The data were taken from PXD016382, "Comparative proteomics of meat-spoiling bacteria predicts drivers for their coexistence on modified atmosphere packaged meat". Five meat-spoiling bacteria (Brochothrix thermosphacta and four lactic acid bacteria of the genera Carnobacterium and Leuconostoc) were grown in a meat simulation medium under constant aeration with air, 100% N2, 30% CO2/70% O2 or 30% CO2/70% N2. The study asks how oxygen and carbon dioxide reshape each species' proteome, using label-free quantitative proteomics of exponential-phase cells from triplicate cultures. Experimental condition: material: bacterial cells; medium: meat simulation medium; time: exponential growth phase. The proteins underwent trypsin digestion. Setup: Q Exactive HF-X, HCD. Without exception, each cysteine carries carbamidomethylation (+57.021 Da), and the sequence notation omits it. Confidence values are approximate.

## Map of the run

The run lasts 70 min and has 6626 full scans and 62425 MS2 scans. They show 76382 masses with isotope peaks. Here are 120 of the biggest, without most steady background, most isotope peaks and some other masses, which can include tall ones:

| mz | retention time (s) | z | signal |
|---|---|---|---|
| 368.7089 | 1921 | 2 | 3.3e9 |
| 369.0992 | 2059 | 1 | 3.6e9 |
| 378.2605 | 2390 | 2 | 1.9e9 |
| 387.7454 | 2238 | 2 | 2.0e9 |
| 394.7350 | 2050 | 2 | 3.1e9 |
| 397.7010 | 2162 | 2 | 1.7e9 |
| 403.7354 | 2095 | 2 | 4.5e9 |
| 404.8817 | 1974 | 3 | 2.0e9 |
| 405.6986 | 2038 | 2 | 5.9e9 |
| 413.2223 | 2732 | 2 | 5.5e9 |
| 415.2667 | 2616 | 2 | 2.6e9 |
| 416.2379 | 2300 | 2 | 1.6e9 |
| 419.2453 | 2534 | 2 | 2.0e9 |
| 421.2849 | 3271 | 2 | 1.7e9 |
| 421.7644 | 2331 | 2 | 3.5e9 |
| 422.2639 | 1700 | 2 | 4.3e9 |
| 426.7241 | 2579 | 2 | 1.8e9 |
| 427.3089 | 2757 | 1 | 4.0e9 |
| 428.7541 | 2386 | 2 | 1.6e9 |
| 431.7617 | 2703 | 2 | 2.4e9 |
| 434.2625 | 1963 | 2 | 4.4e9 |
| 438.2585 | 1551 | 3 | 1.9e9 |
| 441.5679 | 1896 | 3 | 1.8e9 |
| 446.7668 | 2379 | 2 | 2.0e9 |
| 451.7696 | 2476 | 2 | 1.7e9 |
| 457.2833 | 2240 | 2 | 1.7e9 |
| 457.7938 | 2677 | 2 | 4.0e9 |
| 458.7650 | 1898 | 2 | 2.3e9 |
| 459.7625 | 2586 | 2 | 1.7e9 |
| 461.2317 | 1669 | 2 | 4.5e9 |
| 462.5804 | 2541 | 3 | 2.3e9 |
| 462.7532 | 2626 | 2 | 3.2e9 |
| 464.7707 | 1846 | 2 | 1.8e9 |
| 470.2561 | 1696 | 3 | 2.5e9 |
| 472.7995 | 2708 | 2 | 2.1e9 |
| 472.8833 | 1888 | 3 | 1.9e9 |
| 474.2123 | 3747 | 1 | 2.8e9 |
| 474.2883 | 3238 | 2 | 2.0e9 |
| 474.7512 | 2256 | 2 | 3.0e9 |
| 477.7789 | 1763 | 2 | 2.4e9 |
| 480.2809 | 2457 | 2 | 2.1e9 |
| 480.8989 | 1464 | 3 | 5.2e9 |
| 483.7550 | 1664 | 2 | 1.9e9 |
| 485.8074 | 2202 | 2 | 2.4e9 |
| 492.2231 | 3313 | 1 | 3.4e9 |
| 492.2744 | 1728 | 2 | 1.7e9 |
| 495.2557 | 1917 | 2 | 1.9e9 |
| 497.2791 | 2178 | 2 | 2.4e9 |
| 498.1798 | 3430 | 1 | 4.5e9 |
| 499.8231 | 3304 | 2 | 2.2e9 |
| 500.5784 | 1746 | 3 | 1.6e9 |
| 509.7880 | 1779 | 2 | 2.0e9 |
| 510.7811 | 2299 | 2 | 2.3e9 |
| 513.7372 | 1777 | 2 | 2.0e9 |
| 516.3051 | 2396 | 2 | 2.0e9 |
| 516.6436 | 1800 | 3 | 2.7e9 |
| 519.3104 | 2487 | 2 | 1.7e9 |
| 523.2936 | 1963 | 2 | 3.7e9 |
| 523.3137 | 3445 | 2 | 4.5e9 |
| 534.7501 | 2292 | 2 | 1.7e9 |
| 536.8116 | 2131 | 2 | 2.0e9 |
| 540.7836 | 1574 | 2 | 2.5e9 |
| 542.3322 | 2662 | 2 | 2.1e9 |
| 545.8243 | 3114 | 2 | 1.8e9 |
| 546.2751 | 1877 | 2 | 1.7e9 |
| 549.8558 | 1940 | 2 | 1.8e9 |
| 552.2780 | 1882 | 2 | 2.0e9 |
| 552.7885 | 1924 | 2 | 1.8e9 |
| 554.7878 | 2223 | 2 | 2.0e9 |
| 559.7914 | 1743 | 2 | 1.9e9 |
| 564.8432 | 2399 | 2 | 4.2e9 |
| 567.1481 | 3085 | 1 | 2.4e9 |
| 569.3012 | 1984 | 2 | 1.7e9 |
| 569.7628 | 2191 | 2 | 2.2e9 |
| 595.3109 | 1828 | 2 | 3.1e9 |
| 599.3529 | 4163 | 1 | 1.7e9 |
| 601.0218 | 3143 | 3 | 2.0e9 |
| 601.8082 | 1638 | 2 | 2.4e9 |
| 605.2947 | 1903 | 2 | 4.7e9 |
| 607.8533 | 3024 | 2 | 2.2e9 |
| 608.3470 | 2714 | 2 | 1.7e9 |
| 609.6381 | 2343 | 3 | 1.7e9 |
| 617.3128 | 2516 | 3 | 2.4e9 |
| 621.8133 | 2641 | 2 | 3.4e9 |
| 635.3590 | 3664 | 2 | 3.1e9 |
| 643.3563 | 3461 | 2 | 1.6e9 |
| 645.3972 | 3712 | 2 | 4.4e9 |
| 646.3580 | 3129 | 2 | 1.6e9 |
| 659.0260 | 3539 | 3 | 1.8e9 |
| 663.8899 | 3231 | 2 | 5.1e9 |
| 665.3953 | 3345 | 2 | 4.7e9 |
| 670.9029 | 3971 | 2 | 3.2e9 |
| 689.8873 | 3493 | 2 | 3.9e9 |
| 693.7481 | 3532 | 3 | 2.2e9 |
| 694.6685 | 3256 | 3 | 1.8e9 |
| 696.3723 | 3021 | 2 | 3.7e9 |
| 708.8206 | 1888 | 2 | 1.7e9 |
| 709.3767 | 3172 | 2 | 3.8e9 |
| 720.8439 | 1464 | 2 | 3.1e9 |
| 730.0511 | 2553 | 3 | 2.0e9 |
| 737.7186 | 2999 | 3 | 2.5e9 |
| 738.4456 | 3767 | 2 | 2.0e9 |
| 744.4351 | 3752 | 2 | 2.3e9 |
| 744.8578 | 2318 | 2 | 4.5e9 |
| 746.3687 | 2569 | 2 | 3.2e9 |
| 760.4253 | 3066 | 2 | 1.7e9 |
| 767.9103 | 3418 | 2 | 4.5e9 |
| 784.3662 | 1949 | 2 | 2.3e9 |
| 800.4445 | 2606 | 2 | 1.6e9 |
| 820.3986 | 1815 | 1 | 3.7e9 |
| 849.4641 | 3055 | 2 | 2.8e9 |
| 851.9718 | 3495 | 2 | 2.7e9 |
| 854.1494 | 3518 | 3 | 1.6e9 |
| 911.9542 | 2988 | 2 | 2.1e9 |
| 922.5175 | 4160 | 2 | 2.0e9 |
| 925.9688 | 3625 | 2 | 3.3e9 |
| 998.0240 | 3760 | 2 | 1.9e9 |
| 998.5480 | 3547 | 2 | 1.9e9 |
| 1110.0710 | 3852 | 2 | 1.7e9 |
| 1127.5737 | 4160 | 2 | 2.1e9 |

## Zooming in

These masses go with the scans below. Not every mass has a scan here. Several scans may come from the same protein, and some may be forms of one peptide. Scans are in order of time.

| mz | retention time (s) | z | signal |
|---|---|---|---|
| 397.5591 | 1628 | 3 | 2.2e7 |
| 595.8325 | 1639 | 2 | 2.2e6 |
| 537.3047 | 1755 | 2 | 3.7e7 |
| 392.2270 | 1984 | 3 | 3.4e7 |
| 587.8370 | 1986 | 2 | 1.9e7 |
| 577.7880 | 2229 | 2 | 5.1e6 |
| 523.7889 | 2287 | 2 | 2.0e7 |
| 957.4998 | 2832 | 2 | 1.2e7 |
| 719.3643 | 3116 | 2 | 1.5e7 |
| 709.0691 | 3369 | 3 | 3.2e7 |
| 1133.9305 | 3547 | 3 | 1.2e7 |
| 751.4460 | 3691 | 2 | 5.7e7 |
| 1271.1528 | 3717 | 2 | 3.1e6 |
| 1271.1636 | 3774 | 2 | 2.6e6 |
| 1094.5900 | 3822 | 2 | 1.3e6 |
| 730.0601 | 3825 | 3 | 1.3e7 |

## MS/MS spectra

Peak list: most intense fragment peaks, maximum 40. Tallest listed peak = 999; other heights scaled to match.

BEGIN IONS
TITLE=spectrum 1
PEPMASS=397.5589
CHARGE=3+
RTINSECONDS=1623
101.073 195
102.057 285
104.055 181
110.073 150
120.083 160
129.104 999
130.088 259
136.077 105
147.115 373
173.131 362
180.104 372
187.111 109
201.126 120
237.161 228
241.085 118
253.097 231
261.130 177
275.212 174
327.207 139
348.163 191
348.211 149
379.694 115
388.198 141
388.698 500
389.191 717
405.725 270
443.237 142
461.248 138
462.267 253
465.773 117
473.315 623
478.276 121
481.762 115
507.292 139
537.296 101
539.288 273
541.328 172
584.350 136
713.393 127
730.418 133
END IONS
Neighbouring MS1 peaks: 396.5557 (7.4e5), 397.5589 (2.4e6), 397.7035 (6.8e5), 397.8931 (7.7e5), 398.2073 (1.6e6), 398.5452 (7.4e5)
Plausible peptides:
1. IM[+15.9949]SLQEPTKK, near certain
Protein: Tryptophan--tRNA ligase (trpS, A0AAW9K864)
Ion assignments:
- 147.115: y1+
- 275.212: y2+
- 473.315: y4+
- 237.161: y4++
- 730.418: y6+
- 465.773: y8++
- 539.288: y9++
- 261.130: b2+
- 348.163: b3+
- 461.248: b4+
- 129.104: y1-H2O+
- 130.088: y1-NH3+
- 584.350: y5-H2O+
- 713.393: y6-NH3+
- 507.292: y9-CH4SO++
- 443.237: b4-H2O+
- 327.207: internal-PTK
- 101.073: Imm-Q
- 102.057: Imm-E
- 104.055: Imm-M

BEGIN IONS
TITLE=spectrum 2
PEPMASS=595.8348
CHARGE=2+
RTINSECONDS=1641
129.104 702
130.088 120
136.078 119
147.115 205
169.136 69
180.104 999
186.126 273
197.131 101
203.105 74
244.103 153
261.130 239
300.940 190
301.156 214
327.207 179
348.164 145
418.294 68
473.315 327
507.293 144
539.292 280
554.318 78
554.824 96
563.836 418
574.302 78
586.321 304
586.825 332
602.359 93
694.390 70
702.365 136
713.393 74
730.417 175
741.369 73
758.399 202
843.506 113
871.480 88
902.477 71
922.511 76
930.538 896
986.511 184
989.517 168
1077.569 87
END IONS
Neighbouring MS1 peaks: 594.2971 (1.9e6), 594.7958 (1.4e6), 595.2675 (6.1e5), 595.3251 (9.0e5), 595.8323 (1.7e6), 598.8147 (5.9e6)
The same neutral mass as scan 1, in a different charge state and at about the same time. Shared peaks include scan 1's b2+, b3+, y1+, y4+, y6+ and y9++.
Plausible peptides:
1. IM[+15.9949]SLQEPTKK, near certain
Protein: Tryptophan--tRNA ligase (trpS, A0AAW9K864)
Ion assignments:
- 147.115: y1+
- 473.315: y4+
- 602.359: y5+
- 730.417: y6+
- 843.506: y7+
- 930.538: y8+
- 1077.569: y9+
- 539.292: y9++
- 261.130: b2+
- 348.164: b3+
- 129.104: y1-H2O+
- 130.088: y1-NH3+
- 713.393: y6-NH3+
- 507.293: y9-CH4SO++
- 197.131: b2-CH4SO+
- 563.836: precursor-CH4SO++
- 586.825: precursor-H2O++
- 327.207: internal-PTK

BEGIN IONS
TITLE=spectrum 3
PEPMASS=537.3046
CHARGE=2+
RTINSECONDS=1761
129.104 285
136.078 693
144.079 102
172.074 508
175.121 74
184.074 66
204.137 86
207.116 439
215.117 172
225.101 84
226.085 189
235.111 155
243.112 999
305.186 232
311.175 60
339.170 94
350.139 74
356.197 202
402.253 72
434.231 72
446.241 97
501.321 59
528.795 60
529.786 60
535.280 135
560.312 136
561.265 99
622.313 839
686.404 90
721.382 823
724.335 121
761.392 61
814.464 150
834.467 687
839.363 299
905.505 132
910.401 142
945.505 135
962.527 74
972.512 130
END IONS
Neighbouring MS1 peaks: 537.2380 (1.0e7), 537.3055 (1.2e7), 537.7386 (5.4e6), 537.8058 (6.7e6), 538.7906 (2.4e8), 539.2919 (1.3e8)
Plausible peptides:
1. KMQNAVGLGR, near certain
Protein: Tryptophan--tRNA ligase (trpS, A0AAW9K864)
Ion assignments:
- 175.121: y1+
- 402.253: y4+
- 501.321: y5+
- 686.404: y7+
- 814.464: y8+
- 945.505: y9+
- 215.117: y2-NH3+
- 528.795: precursor-NH3++

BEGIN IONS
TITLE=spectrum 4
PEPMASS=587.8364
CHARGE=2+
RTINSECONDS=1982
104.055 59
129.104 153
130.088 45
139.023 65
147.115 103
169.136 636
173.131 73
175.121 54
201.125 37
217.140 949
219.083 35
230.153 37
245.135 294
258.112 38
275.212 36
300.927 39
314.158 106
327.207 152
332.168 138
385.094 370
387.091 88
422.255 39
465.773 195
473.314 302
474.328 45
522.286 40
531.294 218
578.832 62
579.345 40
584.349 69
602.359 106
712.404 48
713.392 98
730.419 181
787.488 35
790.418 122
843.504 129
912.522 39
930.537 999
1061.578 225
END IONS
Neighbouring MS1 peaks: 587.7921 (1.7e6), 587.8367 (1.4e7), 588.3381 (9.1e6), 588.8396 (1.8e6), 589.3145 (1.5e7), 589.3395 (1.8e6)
Against scan 1, the neutral mass is about 16.00 Da lighter. Shared peaks include scan 1's y1+, y2+, y4+, y6+ and y8++. Moved by the same mass, divided by the ion's charge: that scan's b2+ to 245.135, b3+ to 332.168, y9++ to 531.294.
Plausible peptides:
1. IMSLQEPTKK, near certain
Protein: Tryptophan--tRNA ligase (trpS, A0AAW9K864)
Ion assignments:
- 147.115: y1+
- 275.212: y2+
- 473.314: y4+
- 602.359: y5+
- 730.419: y6+
- 843.504: y7+
- 422.255: y7++
- 930.537: y8+
- 465.773: y8++
- 1061.578: y9+
- 531.294: y9++
- 245.135: b2+
- 332.168: b3+
- 129.104: y1-H2O+
- 130.088: y1-NH3+
- 584.349: y5-H2O+
- 712.404: y6-H2O+
- 713.392: y6-NH3+
- 912.522: y8-H2O+
- 522.286: y9-H2O++
- 314.158: b3-H2O+
- 217.140: a2+
- 578.832: precursor-H2O++
- 173.131: internal-SL-CO
- 201.125: internal-SL
- 219.083: internal-MS
- 230.153: internal-TK
- 258.112: internal-QE
- 327.207: internal-PTK
- 104.055: Imm-M

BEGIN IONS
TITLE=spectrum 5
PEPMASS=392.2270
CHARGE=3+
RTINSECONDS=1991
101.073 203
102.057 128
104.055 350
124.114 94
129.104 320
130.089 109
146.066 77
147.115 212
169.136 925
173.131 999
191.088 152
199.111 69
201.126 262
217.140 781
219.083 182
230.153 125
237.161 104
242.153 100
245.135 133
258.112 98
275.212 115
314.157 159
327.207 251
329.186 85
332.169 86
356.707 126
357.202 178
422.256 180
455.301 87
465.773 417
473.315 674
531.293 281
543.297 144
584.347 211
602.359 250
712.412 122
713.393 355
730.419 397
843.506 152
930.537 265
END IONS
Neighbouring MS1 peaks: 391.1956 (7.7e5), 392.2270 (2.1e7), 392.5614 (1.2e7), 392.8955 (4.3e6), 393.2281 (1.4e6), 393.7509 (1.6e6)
Same neutral mass as scan 4, in a different charge state and at about the same time. Shared peaks include scan 4's y4+, y5+, y6+, y7+, y7++, y8+, y8++ and y9++.
Plausible peptides:
1. IMSLQEPTKK, near certain
Protein: Tryptophan--tRNA ligase (trpS, A0AAW9K864)
Ion assignments:
- 147.115: y1+
- 275.212: y2+
- 473.315: y4+
- 237.161: y4++
- 602.359: y5+
- 730.419: y6+
- 843.506: y7+
- 422.256: y7++
- 930.537: y8+
- 465.773: y8++
- 531.293: y9++
- 245.135: b2+
- 332.169: b3+
- 129.104: y1-H2O+
- 130.089: y1-NH3+
- 455.301: y4-H2O+
- 584.347: y5-H2O+
- 712.412: y6-H2O+
- 713.393: y6-NH3+
- 356.707: y6-H2O++
- 357.202: y6-NH3++
- 314.157: b3-H2O+
- 217.140: a2+
- 173.131: internal-SL-CO
- 191.088: internal-MS-CO
- 199.111: internal-PT
- 201.126: internal-SL
- 219.083: internal-MS
- 230.153: internal-TK
- 242.153: internal-LQ
- 258.112: internal-QE
- 327.207: internal-PTK
- 329.186: internal-SLQ
- 101.073: Imm-Q
- 102.057: Imm-E
- 104.055: Imm-M

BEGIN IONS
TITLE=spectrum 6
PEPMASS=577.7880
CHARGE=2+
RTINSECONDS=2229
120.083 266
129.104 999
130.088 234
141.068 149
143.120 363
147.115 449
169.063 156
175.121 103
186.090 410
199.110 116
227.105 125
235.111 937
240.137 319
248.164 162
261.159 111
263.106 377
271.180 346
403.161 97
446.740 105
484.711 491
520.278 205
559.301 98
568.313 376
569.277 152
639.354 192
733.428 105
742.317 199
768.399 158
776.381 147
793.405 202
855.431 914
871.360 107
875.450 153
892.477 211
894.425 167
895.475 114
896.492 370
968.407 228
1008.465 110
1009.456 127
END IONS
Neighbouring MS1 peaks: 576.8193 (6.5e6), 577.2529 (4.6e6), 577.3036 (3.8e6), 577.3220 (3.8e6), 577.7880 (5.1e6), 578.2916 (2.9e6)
Plausible peptides:
1. DFVDRFNNK, very likely
Protein: Tryptophan--tRNA ligase (trpS, A0AAW9K864)
Ion assignments:
- 147.115: y1+
- 261.159: y2+
- 793.405: y6+
- 892.477: y7+
- 446.740: y7++
- 520.278: y8++
- 263.106: b2+
- 894.425: b7+
- 1008.465: b8+
- 129.104: y1-H2O+
- 130.088: y1-NH3+
- 776.381: y6-NH3+
- 875.450: y7-NH3+
- 235.111: a2+
- 569.277: precursor-NH3++
- 120.083: Imm-F
Looks chimeric with: GAGISETYTVR (2+, m/z 577.30): y1+ 175.121, b3+ 186.090, y5+ 639.354, y6+ 768.399, y7+ 855.431

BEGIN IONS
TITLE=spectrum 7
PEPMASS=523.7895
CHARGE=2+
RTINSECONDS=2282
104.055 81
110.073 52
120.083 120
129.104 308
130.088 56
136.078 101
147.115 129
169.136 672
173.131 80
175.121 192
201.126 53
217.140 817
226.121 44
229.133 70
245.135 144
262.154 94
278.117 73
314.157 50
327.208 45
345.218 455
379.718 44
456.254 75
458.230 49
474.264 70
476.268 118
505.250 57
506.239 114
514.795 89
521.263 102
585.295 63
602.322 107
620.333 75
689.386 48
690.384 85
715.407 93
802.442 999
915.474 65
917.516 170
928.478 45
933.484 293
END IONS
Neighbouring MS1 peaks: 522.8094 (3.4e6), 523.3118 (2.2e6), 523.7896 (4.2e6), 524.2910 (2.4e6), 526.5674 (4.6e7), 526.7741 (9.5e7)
Compared with scan 4, the neutral mass is about 128.09 Da lighter. Recurring here: that scan's b2+ and y1+. Shifted by that mass: that scan's y4+ to 345.218 (y3+ here), y5+ to 474.264 (y4+ here), y6+ to 602.322 (y5+ here), y7+ to 715.407 (y6+ here), y8+ to 802.442 (y7+ here).
Plausible peptides:
1. IMSLQEPTK, near certain
Protein: Tryptophan--tRNA ligase (trpS, A0AAW9K864)
Ion assignments:
- 147.115: y1+
- 345.218: y3+
- 474.264: y4+
- 602.322: y5+
- 715.407: y6+
- 802.442: y7+
- 933.484: y8+
- 245.135: b2+
- 129.104: y1-H2O+
- 130.088: y1-NH3+
- 327.208: y3-H2O+
- 456.254: y4-H2O+
- 585.295: y5-NH3+
- 915.474: y8-H2O+
- 314.157: b3-H2O+
- 217.140: a2+
- 173.131: internal-SL-CO
- 201.126: internal-SL
- 458.230: internal-SLQE
- 104.055: Imm-M

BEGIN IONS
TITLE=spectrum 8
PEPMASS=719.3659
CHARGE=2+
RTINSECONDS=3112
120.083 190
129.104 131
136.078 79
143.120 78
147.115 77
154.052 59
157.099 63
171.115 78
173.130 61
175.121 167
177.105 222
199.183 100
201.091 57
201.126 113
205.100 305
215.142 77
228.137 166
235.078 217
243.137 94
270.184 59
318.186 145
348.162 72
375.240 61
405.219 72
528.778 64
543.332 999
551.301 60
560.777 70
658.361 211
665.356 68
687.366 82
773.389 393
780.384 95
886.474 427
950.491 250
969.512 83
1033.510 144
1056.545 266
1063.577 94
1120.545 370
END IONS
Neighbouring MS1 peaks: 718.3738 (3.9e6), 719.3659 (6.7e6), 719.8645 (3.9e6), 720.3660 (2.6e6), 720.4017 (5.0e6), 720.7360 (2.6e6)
Plausible peptides:
1. GFISM[+15.9949]LDDPASIR, near certain
Protein: Tryptophan--tRNA ligase (trpS, A0AAW9K864)
Ion assignments:
- 175.121: y1+
- 375.240: y3+
- 543.332: y5+
- 658.361: y6+
- 773.389: y7+
- 886.474: y8+
- 1033.510: y9+
- 1120.545: y10+
- 560.777: y10++
- 205.100: b2+
- 318.186: b3+
- 405.219: b4+
- 969.512: y9-CH4SO+
- 1056.545: y10-CH4SO+
- 528.778: y10-CH4SO++
- 177.105: a2+
- 687.366: precursor-CH4SO++
- 173.130: internal-IS-CO
- 201.126: internal-IS
- 235.078: internal-SM[+15.9949]
- 348.162: internal-ISM[+15.9949]
- 120.083: Imm-F
Looks chimeric with: GVAFLGIDAGSTTTK (2+, m/z 719.39): y1+ 147.115, b2+ 157.099, b3+ 228.137, y7+ 665.356, y8+ 780.384, y10+ 950.491, y11+ 1063.577

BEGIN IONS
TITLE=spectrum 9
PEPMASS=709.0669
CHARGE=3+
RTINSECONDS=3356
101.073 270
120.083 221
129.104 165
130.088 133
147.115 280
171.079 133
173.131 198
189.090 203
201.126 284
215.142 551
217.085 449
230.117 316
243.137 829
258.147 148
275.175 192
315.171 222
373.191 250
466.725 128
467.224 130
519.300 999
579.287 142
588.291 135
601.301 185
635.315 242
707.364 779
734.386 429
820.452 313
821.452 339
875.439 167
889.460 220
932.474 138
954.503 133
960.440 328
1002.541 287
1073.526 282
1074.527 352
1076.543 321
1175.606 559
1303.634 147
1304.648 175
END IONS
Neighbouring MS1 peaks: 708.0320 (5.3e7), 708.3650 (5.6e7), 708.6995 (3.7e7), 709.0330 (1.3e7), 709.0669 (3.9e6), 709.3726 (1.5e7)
Plausible peptides: unassigned

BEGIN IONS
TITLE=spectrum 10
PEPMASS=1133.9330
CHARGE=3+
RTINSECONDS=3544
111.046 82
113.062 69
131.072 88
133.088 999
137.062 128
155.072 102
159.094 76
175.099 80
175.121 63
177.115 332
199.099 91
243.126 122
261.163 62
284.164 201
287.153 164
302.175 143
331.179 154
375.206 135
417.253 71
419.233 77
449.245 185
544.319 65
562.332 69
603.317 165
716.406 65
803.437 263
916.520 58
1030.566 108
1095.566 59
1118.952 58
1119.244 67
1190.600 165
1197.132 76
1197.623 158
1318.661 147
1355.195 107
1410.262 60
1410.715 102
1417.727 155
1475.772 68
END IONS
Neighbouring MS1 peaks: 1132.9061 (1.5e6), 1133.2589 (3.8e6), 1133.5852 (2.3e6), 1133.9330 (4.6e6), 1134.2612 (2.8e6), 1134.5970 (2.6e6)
Plausible peptides:
1. STIFIQSEVPAHTQAAWIVQCNISLGELER with an M+2 precursor, toss-up
2. STIFIQSEVPAHTQ[+0.9840]AAWIVQCNISLGELER with an M+1 precursor, long shot
Protein: Tryptophan--tRNA ligase (trpS, A0AAW9K864)
Ion assignments (top candidate):
- 175.121: y1+
- 417.253: y3+
- 603.317: y5+
- 716.406: y6+
- 803.437: y7+
- 916.520: y8+
- 1030.566: y9+
- 1190.600: y10+
- 1318.661: y11+
- 1417.727: y12+
- 1197.132: y21++
- 302.175: b3+
- 449.245: b4+
- 562.332: b5+
- 284.164: b3-H2O+
- 544.319: b5-H2O+
- 159.094: Imm-W
- 1197.623: y21++ M+1

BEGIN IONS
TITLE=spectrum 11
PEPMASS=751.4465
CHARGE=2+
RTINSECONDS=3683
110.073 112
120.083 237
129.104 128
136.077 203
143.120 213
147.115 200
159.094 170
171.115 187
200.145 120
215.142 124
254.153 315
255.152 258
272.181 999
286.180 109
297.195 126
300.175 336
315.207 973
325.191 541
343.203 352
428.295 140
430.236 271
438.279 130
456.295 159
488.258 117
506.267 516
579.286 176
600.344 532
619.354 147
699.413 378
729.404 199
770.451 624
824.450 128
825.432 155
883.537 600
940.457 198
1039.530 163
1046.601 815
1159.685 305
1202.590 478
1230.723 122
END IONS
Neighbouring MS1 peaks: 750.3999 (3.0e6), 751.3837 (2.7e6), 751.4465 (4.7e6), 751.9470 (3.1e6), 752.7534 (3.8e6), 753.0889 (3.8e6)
Plausible peptides:
1. GLTALYLAVGLDPAK, near certain
Protein: Tryptophan--tRNA ligase (trpS, A0AAW9K864)
Ion assignments:
- 147.115: y1+
- 315.207: y3+
- 430.236: y4+
- 600.344: y6+
- 699.413: y7+
- 770.451: y8+
- 883.537: y9+
- 1046.601: y10+
- 1159.685: y11+
- 1230.723: y12+
- 171.115: b2+
- 343.203: b4+
- 619.354: b6+
- 129.104: y1-H2O+
- 297.195: y3-H2O+
- 254.153: b3-H2O+
- 325.191: b4-H2O+
- 438.279: b5-H2O+
- 143.120: a2+
- 215.142: internal-LT
- 286.180: internal-LTA
- 136.077: Imm-Y
Looks chimeric with: WIYVDFVSVDMK (2+, m/z 751.38): b2+ 300.175, y5+ 579.286, y7+ 825.432, y8+ 940.457, y9+ 1039.530, y10+ 1202.590

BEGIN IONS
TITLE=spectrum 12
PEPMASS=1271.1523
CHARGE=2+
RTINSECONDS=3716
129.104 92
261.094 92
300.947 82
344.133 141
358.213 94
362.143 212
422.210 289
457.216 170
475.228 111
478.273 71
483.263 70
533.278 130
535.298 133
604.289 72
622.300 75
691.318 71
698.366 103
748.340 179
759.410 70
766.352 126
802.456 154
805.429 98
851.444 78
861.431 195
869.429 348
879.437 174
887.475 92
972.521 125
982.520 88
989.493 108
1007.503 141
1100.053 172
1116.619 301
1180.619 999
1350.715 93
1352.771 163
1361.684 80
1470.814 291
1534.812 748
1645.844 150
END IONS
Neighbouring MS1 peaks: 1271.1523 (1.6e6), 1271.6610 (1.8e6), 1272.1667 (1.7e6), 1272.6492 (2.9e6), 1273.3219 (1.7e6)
Plausible peptides:
1. METIFSGIQPSGIPTIGNYIGAM[+15.9949]K, near certain
Protein: Tryptophan--tRNA ligase (trpS, A0AAW9K864)
Ion assignments:
- 422.210: y4+
- 535.298: y5+
- 698.366: y6+
- 869.429: y8+
- 982.520: y9+
- 1180.619: y11+
- 1350.715: y13+
- 1534.812: y15+
- 261.094: b2+
- 362.143: b3+
- 475.228: b4+
- 622.300: b5+
- 766.352: b7+
- 879.437: b8+
- 1007.503: b9+
- 1361.684: b13+
- 129.104: y1-H2O+
- 358.213: y4-CH4SO+
- 805.429: y8-CH4SO+
- 1116.619: y11-CH4SO+
- 1470.814: y15-CH4SO+
- 1645.844: y16-NH3+
- 344.133: b3-H2O+
- 457.216: b4-H2O+
- 604.289: b5-H2O+
- 691.318: b6-H2O+
- 748.340: b7-H2O+
- 861.431: b8-H2O+
- 989.493: b9-H2O+
- 851.444: a8+
- 483.263: internal-PTIGN

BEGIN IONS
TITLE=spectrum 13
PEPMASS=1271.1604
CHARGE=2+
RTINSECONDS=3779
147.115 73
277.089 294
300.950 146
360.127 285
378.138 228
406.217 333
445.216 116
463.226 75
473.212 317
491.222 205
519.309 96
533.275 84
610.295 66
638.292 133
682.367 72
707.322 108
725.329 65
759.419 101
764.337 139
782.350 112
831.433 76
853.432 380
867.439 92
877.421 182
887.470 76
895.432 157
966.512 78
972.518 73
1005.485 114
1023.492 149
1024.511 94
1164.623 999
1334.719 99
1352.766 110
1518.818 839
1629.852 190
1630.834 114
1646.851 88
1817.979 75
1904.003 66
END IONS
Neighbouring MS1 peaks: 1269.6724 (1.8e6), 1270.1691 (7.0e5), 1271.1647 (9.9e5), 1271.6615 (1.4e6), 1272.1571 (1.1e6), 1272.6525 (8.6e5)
Plausible peptides:
1. M[+15.9949]ETIFSGIQPSGIPTIGNYIGAMK, near certain
Protein: Tryptophan--tRNA ligase (trpS, A0AAW9K864)
Ion assignments:
- 147.115: y1+
- 406.217: y4+
- 682.367: y6+
- 853.432: y8+
- 966.512: y9+
- 1164.623: y11+
- 1334.719: y13+
- 1518.818: y15+
- 1904.003: y19+
- 277.089: b2+
- 378.138: b3+
- 491.222: b4+
- 638.292: b5+
- 725.329: b6+
- 782.350: b7+
- 895.432: b8+
- 1023.492: b9+
- 1629.852: y16-NH3+
- 360.127: b3-H2O+
- 473.212: b4-H2O+
- 707.322: b6-H2O+
- 764.337: b7-H2O+
- 831.433: b8-CH4SO+
- 877.421: b8-H2O+
- 1005.485: b9-H2O+
- 463.226: a4+
- 610.295: a5+
- 867.439: a8+

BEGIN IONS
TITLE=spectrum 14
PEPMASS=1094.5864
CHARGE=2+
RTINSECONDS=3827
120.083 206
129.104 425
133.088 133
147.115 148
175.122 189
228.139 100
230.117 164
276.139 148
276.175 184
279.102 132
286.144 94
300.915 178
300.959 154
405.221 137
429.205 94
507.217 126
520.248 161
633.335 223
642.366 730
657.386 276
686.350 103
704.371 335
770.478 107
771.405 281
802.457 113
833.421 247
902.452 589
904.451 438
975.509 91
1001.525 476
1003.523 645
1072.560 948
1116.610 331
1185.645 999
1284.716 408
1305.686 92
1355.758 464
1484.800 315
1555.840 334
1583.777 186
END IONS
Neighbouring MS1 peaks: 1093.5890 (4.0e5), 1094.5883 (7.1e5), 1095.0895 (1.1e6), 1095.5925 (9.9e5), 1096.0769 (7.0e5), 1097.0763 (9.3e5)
Plausible peptides:
1. FKEDLAEAVIAVMEPIQER, near certain
Protein: Tryptophan--tRNA ligase (trpS, A0AAW9K864)
Ion assignments:
- 175.122: y1+
- 642.366: y5+
- 771.405: y6+
- 902.452: y7+
- 1001.525: y8+
- 1072.560: y9+
- 1185.645: y10+
- 1284.716: y11+
- 1355.758: y12+
- 1484.800: y13+
- 1555.840: y14+
- 276.175: b2+
- 405.221: b3+
- 520.248: b4+
- 633.335: b5+
- 704.371: b6+
- 833.421: b7+
- 904.451: b8+
- 1003.523: b9+
- 1116.610: b10+
- 429.205: internal-EDLA
- 120.083: Imm-F

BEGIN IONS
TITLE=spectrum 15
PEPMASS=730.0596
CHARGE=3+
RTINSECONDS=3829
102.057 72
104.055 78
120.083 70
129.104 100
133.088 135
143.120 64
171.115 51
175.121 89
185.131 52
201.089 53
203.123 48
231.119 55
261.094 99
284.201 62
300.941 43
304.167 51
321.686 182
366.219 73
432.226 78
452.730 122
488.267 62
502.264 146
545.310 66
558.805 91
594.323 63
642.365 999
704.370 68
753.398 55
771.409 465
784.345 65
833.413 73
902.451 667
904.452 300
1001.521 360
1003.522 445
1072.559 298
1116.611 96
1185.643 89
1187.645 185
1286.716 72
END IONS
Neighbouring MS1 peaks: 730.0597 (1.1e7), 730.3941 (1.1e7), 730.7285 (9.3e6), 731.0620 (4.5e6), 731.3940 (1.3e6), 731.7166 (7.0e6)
The same neutral mass as scan 14, at another charge and at about the same time. The peaks in common include that scan's b10+, y1+, y5+, y6+, y7+, y8+, y9+ and y10+.
Plausible peptides:
1. FKEDLAEAVIAVMEPIQER, near certain
Protein: Tryptophan--tRNA ligase (trpS, A0AAW9K864)
Ion assignments:
- 175.121: y1+
- 304.167: y2+
- 432.226: y3+
- 545.310: y4+
- 642.365: y5+
- 321.686: y5++
- 771.409: y6+
- 902.451: y7+
- 1001.521: y8+
- 1072.559: y9+
- 1185.643: y10+
- 704.370: b6+
- 833.413: b7+
- 904.452: b8+
- 452.730: b8++
- 1003.522: b9+
- 502.264: b9++
- 1116.611: b10+
- 558.805: b10++
- 1187.645: b11+
- 594.323: b11++
- 1286.716: b12+
- 753.398: y6-H2O+
- 143.120: internal-AV-CO
- 171.115: internal-AV
- 185.131: internal-LA
- 201.089: internal-AE
- 203.123: internal-VM-CO
- 231.119: internal-VM
- 261.094: internal-ME
- 284.201: internal-AVI
- 102.057: Imm-E
- 104.055: Imm-M
- 120.083: Imm-F

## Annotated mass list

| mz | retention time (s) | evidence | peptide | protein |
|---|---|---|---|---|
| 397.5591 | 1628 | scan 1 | IM[+15.9949]SLQEPTKK | trpS |
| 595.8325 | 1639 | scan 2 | IM[+15.9949]SLQEPTKK | trpS |
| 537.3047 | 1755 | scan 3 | KMQNAVGLGR | trpS |
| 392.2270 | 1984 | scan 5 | IMSLQEPTKK | trpS |
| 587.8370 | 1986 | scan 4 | IMSLQEPTKK | trpS |
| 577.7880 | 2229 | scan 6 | DFVDRFNNK | trpS |
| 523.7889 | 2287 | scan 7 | IMSLQEPTK | trpS |
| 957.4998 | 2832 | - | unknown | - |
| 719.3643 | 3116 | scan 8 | GFISM[+15.9949]LDDPASIR | trpS |
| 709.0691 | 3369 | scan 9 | unknown | - |
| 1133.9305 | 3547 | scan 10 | STIFIQSEVPAHTQAAWIVQCNISLGELER with an M+2 precursor (uncertain) | trpS |
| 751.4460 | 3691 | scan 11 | GLTALYLAVGLDPAK | trpS |
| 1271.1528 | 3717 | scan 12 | METIFSGIQPSGIPTIGNYIGAM[+15.9949]K | trpS |
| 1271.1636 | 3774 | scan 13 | M[+15.9949]ETIFSGIQPSGIPTIGNYIGAMK | trpS |
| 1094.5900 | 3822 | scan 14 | FKEDLAEAVIAVMEPIQER | trpS |
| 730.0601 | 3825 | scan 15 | FKEDLAEAVIAVMEPIQER | trpS |

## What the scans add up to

- Scans 1, 2, 3, 4, 5, 6, 7, 8, 10, 11, 12, 13, 14 and 15: 9 peptides of Tryptophan--tRNA ligase (trpS, A0AAW9K864). These scans cover residues 1-24, 60-104, 158-166, 188-197, 207-219, 273-291 and 322-331 of its 333 residues.